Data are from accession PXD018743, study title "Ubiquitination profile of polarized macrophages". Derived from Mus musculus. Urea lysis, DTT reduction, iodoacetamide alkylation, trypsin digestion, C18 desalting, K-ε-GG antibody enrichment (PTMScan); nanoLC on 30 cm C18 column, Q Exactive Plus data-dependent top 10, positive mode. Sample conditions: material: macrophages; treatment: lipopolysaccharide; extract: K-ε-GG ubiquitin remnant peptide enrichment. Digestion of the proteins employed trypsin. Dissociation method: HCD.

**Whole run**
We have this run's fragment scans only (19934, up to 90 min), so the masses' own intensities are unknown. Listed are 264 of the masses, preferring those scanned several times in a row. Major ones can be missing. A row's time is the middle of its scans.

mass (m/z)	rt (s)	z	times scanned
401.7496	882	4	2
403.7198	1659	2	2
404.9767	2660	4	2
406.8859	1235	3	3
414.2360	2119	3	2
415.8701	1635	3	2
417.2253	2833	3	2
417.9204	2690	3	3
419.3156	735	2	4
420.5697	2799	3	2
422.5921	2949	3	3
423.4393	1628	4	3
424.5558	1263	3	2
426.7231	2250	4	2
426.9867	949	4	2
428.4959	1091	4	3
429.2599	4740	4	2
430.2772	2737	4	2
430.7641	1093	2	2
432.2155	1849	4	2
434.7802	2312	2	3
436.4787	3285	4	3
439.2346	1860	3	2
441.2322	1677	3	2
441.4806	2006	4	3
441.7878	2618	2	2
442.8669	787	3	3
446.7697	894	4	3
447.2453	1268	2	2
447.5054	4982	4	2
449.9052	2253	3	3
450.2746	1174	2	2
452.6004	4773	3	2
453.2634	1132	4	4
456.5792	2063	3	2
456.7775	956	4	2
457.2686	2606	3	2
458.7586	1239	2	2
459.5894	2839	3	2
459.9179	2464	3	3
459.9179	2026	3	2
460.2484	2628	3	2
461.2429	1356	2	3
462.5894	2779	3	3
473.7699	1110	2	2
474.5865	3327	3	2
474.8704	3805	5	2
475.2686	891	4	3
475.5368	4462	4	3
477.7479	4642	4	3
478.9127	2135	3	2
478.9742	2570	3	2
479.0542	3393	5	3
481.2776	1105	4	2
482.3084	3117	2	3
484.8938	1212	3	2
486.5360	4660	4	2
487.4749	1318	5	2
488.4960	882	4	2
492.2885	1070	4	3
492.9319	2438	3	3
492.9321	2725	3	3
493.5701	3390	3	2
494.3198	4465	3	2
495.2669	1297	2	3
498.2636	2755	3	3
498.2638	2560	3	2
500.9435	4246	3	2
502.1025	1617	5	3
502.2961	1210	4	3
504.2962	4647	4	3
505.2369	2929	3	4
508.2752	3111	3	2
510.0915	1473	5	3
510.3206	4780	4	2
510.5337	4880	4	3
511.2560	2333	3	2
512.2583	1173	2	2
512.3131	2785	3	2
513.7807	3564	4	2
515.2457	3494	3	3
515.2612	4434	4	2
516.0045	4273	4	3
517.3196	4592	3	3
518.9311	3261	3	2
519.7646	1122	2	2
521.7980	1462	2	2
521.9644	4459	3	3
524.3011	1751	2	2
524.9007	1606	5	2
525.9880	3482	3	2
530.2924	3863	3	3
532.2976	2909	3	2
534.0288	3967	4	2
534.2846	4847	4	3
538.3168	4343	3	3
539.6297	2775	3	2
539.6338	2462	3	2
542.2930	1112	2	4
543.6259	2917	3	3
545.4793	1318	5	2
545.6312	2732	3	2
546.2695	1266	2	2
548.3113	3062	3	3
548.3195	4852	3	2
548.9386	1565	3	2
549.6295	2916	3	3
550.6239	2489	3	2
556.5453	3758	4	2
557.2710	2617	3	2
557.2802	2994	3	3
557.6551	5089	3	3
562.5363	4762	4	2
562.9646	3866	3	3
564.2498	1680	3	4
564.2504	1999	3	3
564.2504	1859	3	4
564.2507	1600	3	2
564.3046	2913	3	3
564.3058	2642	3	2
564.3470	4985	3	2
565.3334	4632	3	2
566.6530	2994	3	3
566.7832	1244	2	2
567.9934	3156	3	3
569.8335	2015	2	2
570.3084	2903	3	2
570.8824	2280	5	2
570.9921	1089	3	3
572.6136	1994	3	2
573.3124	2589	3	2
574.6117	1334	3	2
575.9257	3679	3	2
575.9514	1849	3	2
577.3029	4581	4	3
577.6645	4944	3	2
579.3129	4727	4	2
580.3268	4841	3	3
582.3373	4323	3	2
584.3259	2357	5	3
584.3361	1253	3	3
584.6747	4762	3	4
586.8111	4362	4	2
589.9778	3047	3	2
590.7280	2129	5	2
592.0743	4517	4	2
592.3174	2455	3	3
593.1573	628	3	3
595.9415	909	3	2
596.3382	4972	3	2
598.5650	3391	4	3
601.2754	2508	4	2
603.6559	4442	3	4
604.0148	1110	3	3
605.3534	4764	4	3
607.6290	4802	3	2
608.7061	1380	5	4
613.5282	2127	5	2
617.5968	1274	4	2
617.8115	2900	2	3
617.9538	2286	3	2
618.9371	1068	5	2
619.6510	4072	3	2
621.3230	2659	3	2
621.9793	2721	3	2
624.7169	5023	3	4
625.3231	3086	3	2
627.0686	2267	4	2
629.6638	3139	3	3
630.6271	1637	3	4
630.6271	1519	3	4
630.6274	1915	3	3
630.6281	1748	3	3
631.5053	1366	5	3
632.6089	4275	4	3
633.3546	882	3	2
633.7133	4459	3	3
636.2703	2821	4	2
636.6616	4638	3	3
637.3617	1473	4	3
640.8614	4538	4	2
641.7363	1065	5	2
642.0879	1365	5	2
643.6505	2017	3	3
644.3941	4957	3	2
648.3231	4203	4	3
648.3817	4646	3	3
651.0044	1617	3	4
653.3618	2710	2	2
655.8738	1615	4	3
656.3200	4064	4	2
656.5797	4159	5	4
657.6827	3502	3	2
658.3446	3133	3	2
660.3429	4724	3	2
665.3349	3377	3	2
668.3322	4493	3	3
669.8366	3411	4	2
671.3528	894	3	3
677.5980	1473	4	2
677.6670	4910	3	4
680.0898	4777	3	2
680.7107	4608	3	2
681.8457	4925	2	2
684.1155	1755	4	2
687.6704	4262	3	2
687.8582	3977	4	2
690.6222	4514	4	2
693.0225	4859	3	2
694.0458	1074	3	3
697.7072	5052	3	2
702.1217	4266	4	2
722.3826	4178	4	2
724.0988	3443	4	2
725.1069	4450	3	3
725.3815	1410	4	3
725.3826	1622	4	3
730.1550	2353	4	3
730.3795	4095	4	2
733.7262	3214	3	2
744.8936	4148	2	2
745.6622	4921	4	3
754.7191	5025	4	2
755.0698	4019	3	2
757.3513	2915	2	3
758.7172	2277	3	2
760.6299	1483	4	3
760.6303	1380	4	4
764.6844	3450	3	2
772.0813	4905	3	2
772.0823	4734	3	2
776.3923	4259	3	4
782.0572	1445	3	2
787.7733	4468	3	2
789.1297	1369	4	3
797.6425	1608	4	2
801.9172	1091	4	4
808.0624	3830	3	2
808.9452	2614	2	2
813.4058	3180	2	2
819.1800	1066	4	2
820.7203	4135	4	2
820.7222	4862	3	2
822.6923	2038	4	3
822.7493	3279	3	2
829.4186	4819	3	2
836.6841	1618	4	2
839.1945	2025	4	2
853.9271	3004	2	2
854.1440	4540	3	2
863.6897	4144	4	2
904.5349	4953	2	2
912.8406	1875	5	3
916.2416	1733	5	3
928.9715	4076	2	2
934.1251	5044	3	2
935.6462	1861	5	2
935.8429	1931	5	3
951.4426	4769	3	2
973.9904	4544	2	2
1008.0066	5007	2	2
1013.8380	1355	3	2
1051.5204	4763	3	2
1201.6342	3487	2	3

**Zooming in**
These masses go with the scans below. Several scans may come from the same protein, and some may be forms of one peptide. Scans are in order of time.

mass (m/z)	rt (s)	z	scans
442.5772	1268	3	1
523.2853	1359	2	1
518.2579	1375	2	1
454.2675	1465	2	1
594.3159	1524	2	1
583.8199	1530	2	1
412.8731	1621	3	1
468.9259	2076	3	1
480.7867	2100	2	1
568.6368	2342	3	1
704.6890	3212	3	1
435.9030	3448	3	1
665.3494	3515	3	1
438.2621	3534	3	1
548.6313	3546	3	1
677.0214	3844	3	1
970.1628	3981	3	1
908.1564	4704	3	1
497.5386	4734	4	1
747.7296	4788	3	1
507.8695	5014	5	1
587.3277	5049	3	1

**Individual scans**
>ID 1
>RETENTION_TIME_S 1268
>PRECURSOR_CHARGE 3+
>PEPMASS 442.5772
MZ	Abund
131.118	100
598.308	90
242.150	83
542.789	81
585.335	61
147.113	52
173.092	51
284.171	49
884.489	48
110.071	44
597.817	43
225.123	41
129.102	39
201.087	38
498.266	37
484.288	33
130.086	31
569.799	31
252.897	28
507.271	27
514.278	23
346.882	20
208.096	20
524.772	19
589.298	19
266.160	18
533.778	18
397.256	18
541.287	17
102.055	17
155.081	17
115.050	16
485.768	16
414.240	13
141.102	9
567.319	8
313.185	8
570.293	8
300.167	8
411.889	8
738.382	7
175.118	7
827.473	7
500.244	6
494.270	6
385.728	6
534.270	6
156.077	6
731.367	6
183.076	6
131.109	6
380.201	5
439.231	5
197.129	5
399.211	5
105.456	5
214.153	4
Best hit: LQAEGK[GG]TSLHK [99%]
What each peak is: Imm-E = 102.06; Imm-H = 110.07; y(1)-H2O = 129.10; y(1)-NH3 = 130.09; y(1) = 147.11; internal-AE-CO = 173.09; internal-AE-H2O = 183.08; internal-AE = 201.09; a(2) = 214.15; b(2)-NH3 = 225.12; b(2) = 242.15; y(2)-H2O = 266.16; y(2) = 284.17; internal-GK[GG] = 300.17; b(3) = 313.19; y(3) = 397.26; y(6)++ = 414.24; internal-TSLH = 439.23; y(4) = 484.29; y(8)-H2O++ = 498.27; internal-AEGK[GG] = 500.24; y(8)++ = 507.27; y(9)++ = 542.79; y(5)-H2O = 567.32; y(5) = 585.34; y(10)-H2O++ = 597.82; y(10)-NH3++ = 598.31; y(6) = 827.47; y(7) = 884.49

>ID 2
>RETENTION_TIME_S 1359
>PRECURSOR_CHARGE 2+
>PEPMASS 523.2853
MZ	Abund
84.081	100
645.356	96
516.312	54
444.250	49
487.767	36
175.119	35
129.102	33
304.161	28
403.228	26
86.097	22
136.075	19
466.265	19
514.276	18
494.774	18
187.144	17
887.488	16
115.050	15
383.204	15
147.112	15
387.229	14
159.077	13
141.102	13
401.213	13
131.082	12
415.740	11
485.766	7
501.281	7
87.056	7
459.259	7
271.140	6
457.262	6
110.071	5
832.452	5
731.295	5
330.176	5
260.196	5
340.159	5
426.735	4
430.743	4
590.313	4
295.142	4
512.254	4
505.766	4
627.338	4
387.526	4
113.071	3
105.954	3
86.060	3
Best hit: ASK[GG]ELVER [99%]
What each peak is: Imm-L/I = 86.10; a(2) = 131.08; b(2) = 159.08; y(1) = 175.12; y(2) = 304.16; internal-SK[GG] = 330.18; b(3)-H2O = 383.20; b(3) = 401.21; y(3) = 403.23; y(6)++ = 444.25; y(7)++ = 487.77; precursor-H2O++ = 514.28; y(4) = 516.31; y(5)-H2O = 627.34; y(5) = 645.36; y(6) = 887.49

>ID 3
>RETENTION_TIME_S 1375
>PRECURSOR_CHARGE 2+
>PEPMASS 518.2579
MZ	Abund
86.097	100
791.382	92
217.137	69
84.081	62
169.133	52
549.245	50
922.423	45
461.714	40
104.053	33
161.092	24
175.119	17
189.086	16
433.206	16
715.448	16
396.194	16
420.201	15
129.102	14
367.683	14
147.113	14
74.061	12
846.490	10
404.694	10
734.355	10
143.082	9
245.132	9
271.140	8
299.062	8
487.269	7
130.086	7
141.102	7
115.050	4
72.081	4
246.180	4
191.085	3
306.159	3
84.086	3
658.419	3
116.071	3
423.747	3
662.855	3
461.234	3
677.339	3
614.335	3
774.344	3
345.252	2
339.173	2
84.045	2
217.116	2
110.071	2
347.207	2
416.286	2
Best hit: IMK[GG]ENMR [99%]
What each peak is: Imm-E-H2O = 84.05; Imm-L/I = 86.10; Imm-M = 104.05; y(1) = 175.12; a(2) = 217.14; b(2) = 245.13; y(2) = 306.16; y(5)++ = 396.19; y(3) = 420.20; y(6)++ = 461.71; b(3) = 487.27; y(4) = 549.25; y(5) = 791.38; y(6) = 922.42

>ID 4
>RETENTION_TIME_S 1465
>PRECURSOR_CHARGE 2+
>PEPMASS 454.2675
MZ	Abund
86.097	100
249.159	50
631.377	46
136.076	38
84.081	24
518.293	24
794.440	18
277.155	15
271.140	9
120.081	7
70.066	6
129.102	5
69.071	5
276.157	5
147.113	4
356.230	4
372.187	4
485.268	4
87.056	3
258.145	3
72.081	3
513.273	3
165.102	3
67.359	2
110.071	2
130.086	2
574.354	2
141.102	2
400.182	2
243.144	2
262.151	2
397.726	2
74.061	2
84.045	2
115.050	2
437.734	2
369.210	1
Best hit: unassigned

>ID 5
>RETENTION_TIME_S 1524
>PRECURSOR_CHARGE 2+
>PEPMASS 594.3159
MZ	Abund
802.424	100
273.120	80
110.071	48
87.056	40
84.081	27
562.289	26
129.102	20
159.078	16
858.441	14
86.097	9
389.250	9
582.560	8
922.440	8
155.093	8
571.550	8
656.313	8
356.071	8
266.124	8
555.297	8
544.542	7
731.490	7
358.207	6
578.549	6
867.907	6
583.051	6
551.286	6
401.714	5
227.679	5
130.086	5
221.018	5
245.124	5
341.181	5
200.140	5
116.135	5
Best hit: TGNLPANMK[GG]K [90%]
What each peak is: Imm-K-NH3 = 84.08; Imm-L/I = 86.10; Imm-N = 87.06; y(1)-H2O = 129.10; y(1)-NH3 = 130.09; b(2) = 159.08; a(3) = 245.12; b(3) = 273.12; y(2) = 389.25; y(6)++ = 401.71; y(6) = 802.42

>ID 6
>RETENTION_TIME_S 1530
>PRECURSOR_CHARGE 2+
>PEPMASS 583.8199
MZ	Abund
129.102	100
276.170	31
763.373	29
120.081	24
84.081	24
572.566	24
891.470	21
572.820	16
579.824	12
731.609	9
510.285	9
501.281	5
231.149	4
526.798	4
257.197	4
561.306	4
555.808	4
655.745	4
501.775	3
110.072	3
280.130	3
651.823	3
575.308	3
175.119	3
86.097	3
Best hit: unidentified

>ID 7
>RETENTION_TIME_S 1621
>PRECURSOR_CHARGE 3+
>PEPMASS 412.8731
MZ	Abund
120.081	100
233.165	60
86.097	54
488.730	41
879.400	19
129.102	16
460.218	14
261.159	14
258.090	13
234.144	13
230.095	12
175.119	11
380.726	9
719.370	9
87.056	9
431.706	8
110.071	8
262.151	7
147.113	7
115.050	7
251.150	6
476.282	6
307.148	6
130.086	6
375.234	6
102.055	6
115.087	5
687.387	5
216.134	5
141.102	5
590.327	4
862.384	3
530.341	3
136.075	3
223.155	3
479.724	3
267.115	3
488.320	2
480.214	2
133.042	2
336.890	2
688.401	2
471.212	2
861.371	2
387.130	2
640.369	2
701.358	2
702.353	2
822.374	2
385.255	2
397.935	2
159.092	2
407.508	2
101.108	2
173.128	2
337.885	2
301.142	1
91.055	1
Best hit: FLPC[Carbamidomethyl]ENK[GG]SK [99%]
What each peak is: Imm-L/I = 86.10; Imm-N = 87.06; Imm-K = 101.11; Imm-E = 102.06; Imm-F = 120.08; y(1)-H2O = 129.10; y(1)-NH3 = 130.09; Imm-C(cam) = 133.04; y(1) = 147.11; y(2)-H2O = 216.13; internal-PC[Carbamidomethyl]-CO = 230.10; a(2) = 233.17; y(2) = 234.14; internal-PC[Carbamidomethyl] = 258.09; b(2) = 261.16; internal-PC[Carbamidomethyl]E = 387.13; y(3) = 476.28; y(7)-H2O++ = 479.72; y(7)-NH3++ = 480.21; y(7)++ = 488.73; y(4) = 590.33; y(5)-H2O = 701.36; y(5) = 719.37; y(6) = 879.40

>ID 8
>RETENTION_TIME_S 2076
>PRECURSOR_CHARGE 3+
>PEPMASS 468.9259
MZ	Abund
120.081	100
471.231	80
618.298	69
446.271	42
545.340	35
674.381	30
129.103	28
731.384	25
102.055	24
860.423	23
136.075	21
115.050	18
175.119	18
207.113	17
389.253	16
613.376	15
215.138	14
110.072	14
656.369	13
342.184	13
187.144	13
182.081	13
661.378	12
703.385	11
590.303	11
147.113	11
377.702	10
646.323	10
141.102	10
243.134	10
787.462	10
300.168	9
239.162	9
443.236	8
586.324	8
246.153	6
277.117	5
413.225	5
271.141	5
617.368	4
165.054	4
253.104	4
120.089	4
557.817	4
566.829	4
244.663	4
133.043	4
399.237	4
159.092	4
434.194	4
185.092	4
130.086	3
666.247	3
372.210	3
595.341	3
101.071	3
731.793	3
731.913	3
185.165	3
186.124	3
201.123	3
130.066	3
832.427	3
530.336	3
Best hit: RANEFLEVGK[GG]K [99%]
What each peak is: Imm-E = 102.06; Imm-F = 120.08; y(1)-H2O = 129.10; y(1)-NH3 = 130.09; y(1) = 147.11; internal-LE-CO = 215.14; internal-LE = 243.13; internal-EF = 277.12; internal-GK[GG] = 300.17; b(3) = 342.18; y(2) = 389.25; internal-VGK[GG] = 399.24; a(4) = 443.24; y(3) = 446.27; b(4) = 471.23; y(4) = 545.34; a(5) = 590.30; b(5) = 618.30; y(5)-H2O = 656.37; y(5) = 674.38; a(6) = 703.39; b(6) = 731.38; y(6) = 787.46; a(7) = 832.43; b(7) = 860.42

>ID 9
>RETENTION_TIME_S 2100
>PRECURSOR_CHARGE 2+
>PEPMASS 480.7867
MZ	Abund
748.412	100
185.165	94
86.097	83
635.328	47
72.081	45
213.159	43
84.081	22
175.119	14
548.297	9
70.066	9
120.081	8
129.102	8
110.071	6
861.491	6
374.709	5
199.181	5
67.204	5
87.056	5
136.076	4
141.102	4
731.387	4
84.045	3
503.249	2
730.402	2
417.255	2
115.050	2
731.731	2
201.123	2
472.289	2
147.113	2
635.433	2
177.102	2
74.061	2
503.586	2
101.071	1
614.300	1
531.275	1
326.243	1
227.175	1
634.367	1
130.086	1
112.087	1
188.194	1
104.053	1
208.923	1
Best hit: VILSMK[GG]R [99%]
What each peak is: Imm-V = 72.08; Imm-L/I = 86.10; Imm-M = 104.05; Imm-R-NH3 = 112.09; y(1) = 175.12; a(2) = 185.17; internal-IL-CO = 199.18; internal-LS = 201.12; b(2) = 213.16; internal-IL = 227.18; b(3) = 326.24; y(5)++ = 374.71; y(2) = 417.26; y(3)-NH3 = 531.28; y(3) = 548.30; y(4) = 635.33; y(5)-H2O = 730.40; y(5)-NH3 = 731.39; y(5) = 748.41; y(6) = 861.49

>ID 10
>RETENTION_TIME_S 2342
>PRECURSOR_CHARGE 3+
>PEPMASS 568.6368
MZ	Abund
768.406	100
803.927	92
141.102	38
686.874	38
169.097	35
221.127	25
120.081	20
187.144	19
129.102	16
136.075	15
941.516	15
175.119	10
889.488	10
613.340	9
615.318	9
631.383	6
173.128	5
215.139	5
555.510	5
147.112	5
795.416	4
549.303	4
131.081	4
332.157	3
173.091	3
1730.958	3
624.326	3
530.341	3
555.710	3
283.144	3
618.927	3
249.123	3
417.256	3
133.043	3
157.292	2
Best hit: PAYFQRPENALK[GG]R [99%]
What each peak is: Imm-F = 120.08; Imm-Y = 136.08; a(2) = 141.10; b(2) = 169.10; y(1) = 175.12; b(3) = 332.16; y(2) = 417.26; y(3) = 530.34; y(9)++ = 613.34; y(10)++ = 686.87; y(11)++ = 768.41; y(12)-NH3++ = 795.42; y(12)++ = 803.93; y(7) = 941.52

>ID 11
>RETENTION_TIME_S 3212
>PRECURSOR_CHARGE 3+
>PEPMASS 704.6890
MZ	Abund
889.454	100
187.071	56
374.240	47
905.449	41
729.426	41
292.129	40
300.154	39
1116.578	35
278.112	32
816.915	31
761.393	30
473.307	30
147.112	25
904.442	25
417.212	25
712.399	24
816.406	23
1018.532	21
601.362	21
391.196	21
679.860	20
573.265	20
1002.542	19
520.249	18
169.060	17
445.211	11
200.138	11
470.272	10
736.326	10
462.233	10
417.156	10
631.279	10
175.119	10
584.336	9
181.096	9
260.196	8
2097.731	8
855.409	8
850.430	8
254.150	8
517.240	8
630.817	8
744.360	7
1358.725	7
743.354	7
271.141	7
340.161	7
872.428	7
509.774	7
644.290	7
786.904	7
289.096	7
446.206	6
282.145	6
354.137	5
Best hit: EGLYQYK[GG]NIC[Carbamidomethyl]QQVNIK [99%]
What each peak is: y(1) = 147.11; b(2)-H2O = 169.06; b(2) = 187.07; y(2) = 260.20; b(3)-H2O = 282.15; internal-C[Carbamidomethyl]Q = 289.10; internal-YQ = 292.13; b(3) = 300.15; y(3) = 374.24; internal-C[Carbamidomethyl]QQ = 417.16; b(4)-H2O = 445.21; internal-GLYQ = 462.23; internal-K[GG]NI = 470.27; y(4) = 473.31; internal-YK[GG]N = 520.25; b(5)-H2O = 573.27; y(5)-NH3 = 584.34; y(5) = 601.36; y(10)++ = 679.86; y(6)-NH3 = 712.40; y(6) = 729.43; b(6)-H2O = 736.33; y(11)++ = 761.39; y(12)-NH3++ = 816.92; y(7)-NH3 = 872.43; y(7) = 889.45; y(8) = 1002.54; y(9) = 1116.58; y(10) = 1358.73

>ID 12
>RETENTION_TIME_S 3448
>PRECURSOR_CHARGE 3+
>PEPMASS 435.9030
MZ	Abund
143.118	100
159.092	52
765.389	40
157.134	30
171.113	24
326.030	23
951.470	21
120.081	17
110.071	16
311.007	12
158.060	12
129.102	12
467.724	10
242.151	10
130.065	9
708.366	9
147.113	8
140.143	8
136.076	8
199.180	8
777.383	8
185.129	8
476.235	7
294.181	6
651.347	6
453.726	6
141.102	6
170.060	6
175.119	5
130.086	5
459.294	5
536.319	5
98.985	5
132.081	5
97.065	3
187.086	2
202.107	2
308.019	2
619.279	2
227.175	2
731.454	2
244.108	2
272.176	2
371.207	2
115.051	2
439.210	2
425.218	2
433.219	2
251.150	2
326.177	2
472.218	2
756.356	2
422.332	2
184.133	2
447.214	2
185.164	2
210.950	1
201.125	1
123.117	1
Best hit: GIALWGGDK[GG]FK [99%]
What each peak is: internal-GG = 115.05; Imm-F = 120.08; y(1)-H2O = 129.10; y(1)-NH3 = 130.09; a(2) = 143.12; y(1) = 147.11; internal-IA-CO = 157.13; Imm-W = 159.09; b(2) = 171.11; internal-IA = 185.13; b(3) = 242.15; internal-WG = 244.11; y(2) = 294.18; y(4)++ = 326.18; internal-ALW = 371.21; y(7)-NH3++ = 467.72; internal-GGDK[GG] = 472.22; y(7)++ = 476.24; y(3) = 536.32; y(4) = 651.35; y(5) = 708.37; y(6) = 765.39; y(7) = 951.47

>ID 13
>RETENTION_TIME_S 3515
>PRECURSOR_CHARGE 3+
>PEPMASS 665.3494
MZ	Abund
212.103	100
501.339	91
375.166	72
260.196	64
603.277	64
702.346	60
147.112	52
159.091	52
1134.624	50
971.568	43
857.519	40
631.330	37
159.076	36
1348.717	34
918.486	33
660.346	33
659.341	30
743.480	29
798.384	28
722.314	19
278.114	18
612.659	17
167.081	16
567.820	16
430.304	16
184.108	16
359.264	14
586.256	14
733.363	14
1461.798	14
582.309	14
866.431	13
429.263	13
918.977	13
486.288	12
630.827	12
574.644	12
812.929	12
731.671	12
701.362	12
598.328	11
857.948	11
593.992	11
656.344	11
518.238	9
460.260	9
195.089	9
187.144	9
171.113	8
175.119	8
Best hit: SAPNYLDVYNNK[GG]AAVLK [99%]
What each peak is: y(1) = 147.11; b(2) = 159.08; internal-AV = 171.11; internal-PN-CO = 184.11; internal-PN = 212.10; y(2) = 260.20; internal-NY = 278.11; y(3) = 359.26; internal-PNY = 375.17; y(7)++ = 429.26; y(4) = 430.30; y(8)++ = 486.29; y(5) = 501.34; y(9)++ = 567.82; internal-PNYLD = 603.28; y(15)+++ = 612.66; precursor-H2O+++ = 659.34; internal-PNYLDV = 702.35; y(6) = 743.48; y(13)++ = 812.93; y(7) = 857.52; y(15)++ = 918.49; y(8) = 971.57; y(9) = 1134.62; y(11) = 1348.72; y(12) = 1461.80

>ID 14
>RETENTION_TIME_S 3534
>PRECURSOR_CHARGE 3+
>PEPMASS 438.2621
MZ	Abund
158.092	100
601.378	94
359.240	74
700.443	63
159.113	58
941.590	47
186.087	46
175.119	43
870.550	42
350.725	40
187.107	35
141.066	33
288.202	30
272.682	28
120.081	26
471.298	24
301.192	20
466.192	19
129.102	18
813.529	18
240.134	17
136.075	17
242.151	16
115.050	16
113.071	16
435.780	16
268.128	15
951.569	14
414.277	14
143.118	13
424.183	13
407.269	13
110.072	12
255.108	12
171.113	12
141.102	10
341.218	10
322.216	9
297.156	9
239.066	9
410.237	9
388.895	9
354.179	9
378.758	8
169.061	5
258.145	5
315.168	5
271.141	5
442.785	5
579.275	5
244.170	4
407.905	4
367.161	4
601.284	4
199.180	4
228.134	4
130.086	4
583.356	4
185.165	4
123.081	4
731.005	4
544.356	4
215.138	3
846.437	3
Best hit: NASVAGLVK[GG]ALR [99%]
What each peak is: internal-VA-CO = 143.12; a(2) = 158.09; internal-SV-CO = 159.11; b(2)-NH3 = 169.06; internal-VA = 171.11; y(1) = 175.12; b(2) = 186.09; internal-SV = 187.11; internal-VAG = 228.13; internal-ASV-H2O = 240.13; internal-AGL = 242.15; b(3)-H2O = 255.11; internal-ASV = 258.15; y(2) = 288.20; y(4)++ = 301.19; internal-SVAG = 315.17; internal-VAGL = 341.22; y(5)++ = 350.73; b(4)-H2O = 354.18; y(3) = 359.24; y(6)++ = 407.27; y(7)++ = 435.78; y(8)++ = 471.30; y(4) = 601.38; y(5) = 700.44; y(6) = 813.53; y(7) = 870.55; y(8) = 941.59

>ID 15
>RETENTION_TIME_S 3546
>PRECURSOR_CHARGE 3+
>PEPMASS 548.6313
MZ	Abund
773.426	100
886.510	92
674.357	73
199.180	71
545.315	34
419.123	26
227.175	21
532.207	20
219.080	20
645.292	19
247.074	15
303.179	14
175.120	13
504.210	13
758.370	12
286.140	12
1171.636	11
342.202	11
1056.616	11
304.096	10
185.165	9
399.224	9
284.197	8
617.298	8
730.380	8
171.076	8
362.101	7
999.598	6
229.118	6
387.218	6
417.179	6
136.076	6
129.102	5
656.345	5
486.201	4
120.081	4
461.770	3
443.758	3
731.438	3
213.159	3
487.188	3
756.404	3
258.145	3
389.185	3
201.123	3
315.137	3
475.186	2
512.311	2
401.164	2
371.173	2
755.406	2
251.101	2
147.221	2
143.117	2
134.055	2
Best hit: LLDMDGIIVEK[GG]QR [99%]
What each peak is: y(1) = 175.12; internal-IV-CO = 185.17; a(2) = 199.18; internal-LD-CO = 201.12; internal-IV = 213.16; internal-DM-CO = 219.08; b(2) = 227.18; internal-LD = 229.12; internal-DM = 247.07; internal-GII = 284.20; internal-DGI = 286.14; y(2) = 303.18; internal-MDG = 304.10; b(3) = 342.20; internal-DMD = 362.10; y(5)++ = 387.22; internal-DGII = 399.22; internal-MDGI = 417.18; internal-DMDG = 419.12; y(6)++ = 443.76; internal-LDMD = 475.19; y(3) = 545.32; a(6) = 617.30; b(6) = 645.29; y(4)-H2O = 656.35; y(4) = 674.36; a(7) = 730.38; y(5)-NH3 = 756.40; b(7) = 758.37; y(5) = 773.43; y(6) = 886.51; y(7) = 999.60; y(8) = 1056.62; y(9) = 1171.64

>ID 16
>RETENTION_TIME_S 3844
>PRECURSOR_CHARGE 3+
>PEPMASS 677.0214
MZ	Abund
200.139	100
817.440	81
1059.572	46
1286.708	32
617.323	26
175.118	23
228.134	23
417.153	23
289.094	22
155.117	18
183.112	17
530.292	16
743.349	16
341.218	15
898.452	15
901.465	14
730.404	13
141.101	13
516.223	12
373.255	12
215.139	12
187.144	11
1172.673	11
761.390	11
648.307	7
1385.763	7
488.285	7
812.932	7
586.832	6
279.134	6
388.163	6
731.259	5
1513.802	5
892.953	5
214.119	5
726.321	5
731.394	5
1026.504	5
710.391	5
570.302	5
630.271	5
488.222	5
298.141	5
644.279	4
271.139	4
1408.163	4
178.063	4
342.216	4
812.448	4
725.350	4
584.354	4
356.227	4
Best hit: NIC[Carbamidomethyl]QQVNIK[GG]SLEDVVR [99%]
What each peak is: y(1) = 175.12; a(2) = 200.14; internal-VN = 214.12; b(2) = 228.13; internal-C[Carbamidomethyl]Q = 289.09; y(3)-NH3 = 356.23; y(3) = 373.26; b(3) = 388.16; internal-C[Carbamidomethyl]QQ = 417.15; y(4) = 488.29; b(4) = 516.22; y(8)++ = 530.29; y(9)++ = 586.83; y(5) = 617.32; b(5) = 644.28; b(6)-NH3 = 726.32; y(6) = 730.40; b(6) = 743.35; y(13)-H2O++ = 812.45; y(13)-NH3++ = 812.93; y(7) = 817.44; y(14)-NH3++ = 892.95; y(14)++ = 901.47; y(8) = 1059.57; y(9) = 1172.67; y(10) = 1286.71; y(11) = 1385.76
Likely also present: TILQHLSEAWR, 2+, precursor 677.37. Ions: b(2) = 215.14; y(5) = 648.31; y(6) = 761.39; y(7) = 898.45; y(8) = 1026.50

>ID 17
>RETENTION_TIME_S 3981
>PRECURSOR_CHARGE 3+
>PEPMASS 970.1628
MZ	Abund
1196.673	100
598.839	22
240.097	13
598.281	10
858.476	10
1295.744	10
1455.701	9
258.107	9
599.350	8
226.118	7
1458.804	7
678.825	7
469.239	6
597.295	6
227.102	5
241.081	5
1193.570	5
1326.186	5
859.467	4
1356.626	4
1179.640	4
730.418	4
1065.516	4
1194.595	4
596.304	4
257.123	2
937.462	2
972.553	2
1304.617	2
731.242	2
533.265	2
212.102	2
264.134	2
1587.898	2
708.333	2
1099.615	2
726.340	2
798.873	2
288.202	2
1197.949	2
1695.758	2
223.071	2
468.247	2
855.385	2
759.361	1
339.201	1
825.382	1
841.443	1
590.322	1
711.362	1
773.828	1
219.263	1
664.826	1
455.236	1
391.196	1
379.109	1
Best hit: EQPEK[GG]EPELQQYVPQLQNNTILR [90%]
What each peak is: internal-QP = 226.12; internal-PE = 227.10; b(2)-H2O = 240.10; b(2)-NH3 = 241.08; internal-QQ = 257.12; b(2) = 258.11; y(2) = 288.20; internal-PQL = 339.20; internal-QYV = 391.20; internal-PELQ = 468.25; internal-PEK[GG] = 469.24; y(10)-NH3++ = 590.32; internal-PELQQ = 596.30; internal-QPEK[GG] = 597.30; internal-PEK[GG]E = 598.28; y(10)++ = 598.84; y(5)-NH3 = 599.35; b(5)-H2O = 708.33; b(5) = 726.34; y(6) = 730.42; internal-PELQQY = 759.36; y(7)-NH3 = 841.44; b(6) = 855.39; y(7) = 858.48; y(9) = 1099.62; y(10)-NH3 = 1179.64; y(10) = 1196.67; y(11) = 1295.74; b(10)-H2O = 1304.62; y(21)++ = 1326.19; y(12) = 1458.80

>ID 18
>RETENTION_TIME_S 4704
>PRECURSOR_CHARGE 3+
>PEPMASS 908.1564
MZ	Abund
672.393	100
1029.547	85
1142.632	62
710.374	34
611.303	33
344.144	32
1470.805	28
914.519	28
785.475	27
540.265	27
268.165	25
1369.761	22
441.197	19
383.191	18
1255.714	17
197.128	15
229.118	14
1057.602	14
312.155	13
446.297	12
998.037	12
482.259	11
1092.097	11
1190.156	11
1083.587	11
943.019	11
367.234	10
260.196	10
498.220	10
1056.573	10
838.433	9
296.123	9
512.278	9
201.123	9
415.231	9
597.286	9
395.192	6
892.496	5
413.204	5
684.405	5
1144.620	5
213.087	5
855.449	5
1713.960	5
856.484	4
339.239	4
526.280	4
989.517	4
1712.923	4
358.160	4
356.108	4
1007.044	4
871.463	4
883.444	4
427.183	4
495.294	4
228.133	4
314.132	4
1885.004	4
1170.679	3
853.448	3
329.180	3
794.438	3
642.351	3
Best hit: LDDPVAVQTAK[GG]TNLLDELPESVLK [99%]
What each peak is: internal-PV = 197.13; a(2) = 201.12; internal-DP = 213.09; internal-VQ = 228.13; b(2) = 229.12; y(2) = 260.20; internal-PVA = 268.17; internal-PES-H2O = 296.12; internal-DPV = 312.16; internal-PES = 314.13; internal-VQT = 329.18; b(3) = 344.14; internal-LDE = 358.16; internal-PVAV = 367.23; internal-DPVA = 383.19; a(4) = 413.20; internal-TAK[GG] = 415.23; internal-DDPV = 427.18; b(4) = 441.20; y(4) = 446.30; internal-PVAVQ = 495.29; b(5) = 540.27; b(6) = 611.30; y(6) = 672.39; b(7) = 710.37; y(7) = 785.48; b(8) = 838.43; y(15)++ = 892.50; y(8) = 914.52; y(16)++ = 943.02; y(17)-H2O++ = 998.04; y(17)++ = 1007.04; y(9) = 1029.55; y(18)++ = 1056.57; y(19)-NH3++ = 1083.59; y(19)++ = 1092.10; y(10) = 1142.63; y(21)++ = 1190.16; y(11) = 1255.71; y(12) = 1369.76; y(13) = 1470.81; y(14) = 1712.92

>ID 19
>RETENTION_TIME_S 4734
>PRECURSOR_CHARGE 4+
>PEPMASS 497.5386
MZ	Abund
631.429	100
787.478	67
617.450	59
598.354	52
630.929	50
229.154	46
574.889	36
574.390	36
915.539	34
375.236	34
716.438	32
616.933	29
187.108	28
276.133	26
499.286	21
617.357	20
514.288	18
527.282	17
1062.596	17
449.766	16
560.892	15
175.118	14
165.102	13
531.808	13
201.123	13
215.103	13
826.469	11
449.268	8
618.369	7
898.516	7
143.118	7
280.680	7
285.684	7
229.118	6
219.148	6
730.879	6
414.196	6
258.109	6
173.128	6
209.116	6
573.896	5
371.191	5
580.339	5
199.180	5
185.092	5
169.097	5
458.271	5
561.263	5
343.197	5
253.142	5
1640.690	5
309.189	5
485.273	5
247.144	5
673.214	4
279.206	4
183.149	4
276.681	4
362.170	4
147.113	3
Best hit: VKAEGLLDVFQAVK[GG]SLR [99%]
What each peak is: y(1) = 175.12; internal-AEG = 258.11; y(4)++ = 309.19; internal-DVF = 362.17; internal-AEGL = 371.19; y(3) = 375.24; y(7)-H2O++ = 449.27; y(7)-NH3++ = 449.77; y(7)++ = 458.27; b(5) = 485.27; y(8)++ = 531.81; b(6)-H2O = 580.34; b(6) = 598.35; y(5) = 716.44; y(6) = 787.48; b(8) = 826.47; y(7)-NH3 = 898.52; y(7) = 915.54; y(8) = 1062.60

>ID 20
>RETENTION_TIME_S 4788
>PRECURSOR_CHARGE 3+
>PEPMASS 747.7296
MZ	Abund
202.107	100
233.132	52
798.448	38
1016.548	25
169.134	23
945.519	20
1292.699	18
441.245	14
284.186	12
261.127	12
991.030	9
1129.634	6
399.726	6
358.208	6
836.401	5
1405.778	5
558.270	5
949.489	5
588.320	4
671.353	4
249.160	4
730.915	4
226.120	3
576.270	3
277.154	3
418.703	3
Best hit: M[Oxidation]IGSGGFGLIYLAFPTNKPNK [90%]
What each peak is: a(2) = 233.13; internal-IY-CO = 249.16; b(2) = 261.13; internal-IY = 277.15; y(3) = 358.21; y(7)++ = 399.73; internal-PTNK = 441.25; y(7) = 798.45; b(9) = 836.40; y(8) = 945.52; b(10) = 949.49; b(19)++ = 991.03; y(9) = 1016.55; y(10) = 1129.63; y(11) = 1292.70; y(12) = 1405.78

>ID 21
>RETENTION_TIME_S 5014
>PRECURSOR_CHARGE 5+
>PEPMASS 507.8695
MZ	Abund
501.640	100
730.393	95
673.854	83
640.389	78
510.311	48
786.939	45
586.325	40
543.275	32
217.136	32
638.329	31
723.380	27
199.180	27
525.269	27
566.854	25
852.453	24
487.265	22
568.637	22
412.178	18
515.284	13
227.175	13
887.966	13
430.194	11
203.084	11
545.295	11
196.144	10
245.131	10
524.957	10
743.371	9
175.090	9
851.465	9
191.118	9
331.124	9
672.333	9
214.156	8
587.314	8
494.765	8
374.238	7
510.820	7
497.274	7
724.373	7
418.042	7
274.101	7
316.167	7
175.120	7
Best hit: VGTGDLFAAMLLAWTHKHPDNLK [99%]
What each peak is: internal-AM-CO = 175.09; internal-LL-CO = 199.18; internal-AM = 203.08; internal-ML-CO = 217.14; internal-LL = 227.18; internal-ML = 245.13; internal-TGD = 274.10; internal-AML = 316.17; internal-GTGD = 331.12; y(3) = 374.24; b(5)-H2O = 412.18; b(5) = 430.19; y(12)+++ = 487.27; y(8)++ = 494.77; a(6) = 515.28; y(13)+++ = 524.96; b(6)-H2O = 525.27; b(6) = 543.28; y(9)++ = 545.30; y(14)+++ = 568.64; y(5) = 586.33; y(10)++ = 638.33; b(7)-H2O = 672.33; y(11)++ = 673.85; y(6) = 723.38; y(12)++ = 730.39; b(8)-H2O = 743.37; y(13)++ = 786.94; y(7) = 851.47; y(14)++ = 852.45; y(15)++ = 887.97

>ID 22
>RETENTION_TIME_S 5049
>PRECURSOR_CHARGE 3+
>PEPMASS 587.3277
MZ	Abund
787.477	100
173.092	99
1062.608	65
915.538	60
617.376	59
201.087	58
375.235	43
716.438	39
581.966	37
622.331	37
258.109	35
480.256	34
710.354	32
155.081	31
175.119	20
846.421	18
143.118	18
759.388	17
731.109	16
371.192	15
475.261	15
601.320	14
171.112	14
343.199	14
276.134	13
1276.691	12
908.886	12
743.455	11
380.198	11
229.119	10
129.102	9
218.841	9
Compared with scan 19, the neutral mass is about 227.16 Da lighter. The peaks in common include scan 19's y(1), y(3), y(5), y(6), y(7) and y(8). Moved by the same mass: that scan's b(5) to 258.11 (b(3) here), b(6) to 371.19 (b(4) here).
Best hit: AEGLLDVFQAVK[GG]SLR [99%]
What each peak is: internal-GL-CO = 143.12; internal-GL = 171.11; a(2) = 173.09; y(1) = 175.12; b(2) = 201.09; internal-LD = 229.12; b(3) = 258.11; internal-FQ = 276.13; a(4) = 343.20; b(4) = 371.19; y(3) = 375.24; y(4) = 617.38; y(5) = 716.44; y(6) = 787.48; y(7) = 915.54; y(8) = 1062.61; y(10) = 1276.69

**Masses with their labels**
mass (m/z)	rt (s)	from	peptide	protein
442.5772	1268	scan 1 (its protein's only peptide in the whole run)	LQAEGK[GG]TSLHK	Def6 (rests on one peptide)
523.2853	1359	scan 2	ASK[GG]ELVER	Eif3b
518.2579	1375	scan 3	IMK[GG]ENMR	Ptpre
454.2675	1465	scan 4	unknown	-
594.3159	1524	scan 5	TGNLPANMK[GG]K	Ptpre (or a close relative)
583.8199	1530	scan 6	unknown	-
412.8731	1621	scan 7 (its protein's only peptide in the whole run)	FLPC[Carbamidomethyl]ENK[GG]SK	Il10 (rests on one peptide)
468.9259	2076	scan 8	RANEFLEVGK[GG]K	Eif3a
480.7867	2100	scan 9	VILSMK[GG]R	Ptpre
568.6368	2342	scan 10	PAYFQRPENALK[GG]R	Eif3a
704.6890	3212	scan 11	EGLYQYK[GG]NIC[Carbamidomethyl]QQVNIK	Eif3a
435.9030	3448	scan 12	GIALWGGDK[GG]FK	Eif3b
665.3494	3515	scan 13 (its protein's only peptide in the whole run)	SAPNYLDVYNNK[GG]AAVLK	Ppp3cb (or a close relative) (rests on one peptide)
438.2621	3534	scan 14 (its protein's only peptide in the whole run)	NASVAGLVK[GG]ALR	Fadd (rests on one peptide)
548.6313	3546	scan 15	LLDMDGIIVEK[GG]QR	Eif3a
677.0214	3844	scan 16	NIC[Carbamidomethyl]QQVNIK[GG]SLEDVVR	Eif3a
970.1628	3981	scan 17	EQPEK[GG]EPELQQYVPQLQNNTILR	Eif3a
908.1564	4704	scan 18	LDDPVAVQTAK[GG]TNLLDELPESVLK	Vrk2
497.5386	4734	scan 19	VKAEGLLDVFQAVK[GG]SLR	Ptpre
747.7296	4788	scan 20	M[Oxidation]IGSGGFGLIYLAFPTNKPNK	Vrk2
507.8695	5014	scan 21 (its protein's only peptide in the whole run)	VGTGDLFAAMLLAWTHKHPDNLK	Pdxk (rests on one peptide)
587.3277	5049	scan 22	AEGLLDVFQAVK[GG]SLR	Ptpre

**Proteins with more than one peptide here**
- Scans 2 and 12: 2 peptides of Eukaryotic translation initiation factor 3 subunit B (Eif3b, Q8JZQ9). These scans cover residues 345-355 and 731-738 of its 803 residues.
- Scans 3, 5, 9, 19 and 22: 5 peptides of Receptor-type tyrosine-protein phosphatase epsilon (Ptpre, P49446). These scans cover residues 437-453, 467-473 and 649-665 of its 699 residues. 1 of the peptides could also come from a close relative.
- Scans 8, 10, 11, 15, 16 and 17: 6 peptides of Eukaryotic translation initiation factor 3 subunit A (Eif3a, P23116). These scans cover residues 2-24, 69-91, 341-353 and 416-438 of its 1344 residues.
- Scans 18 and 20: 2 peptides of Serine/threonine-protein kinase VRK2 (Vrk2, Q8BN21). These scans cover residues 34-54 and 254-277 of its 503 residues.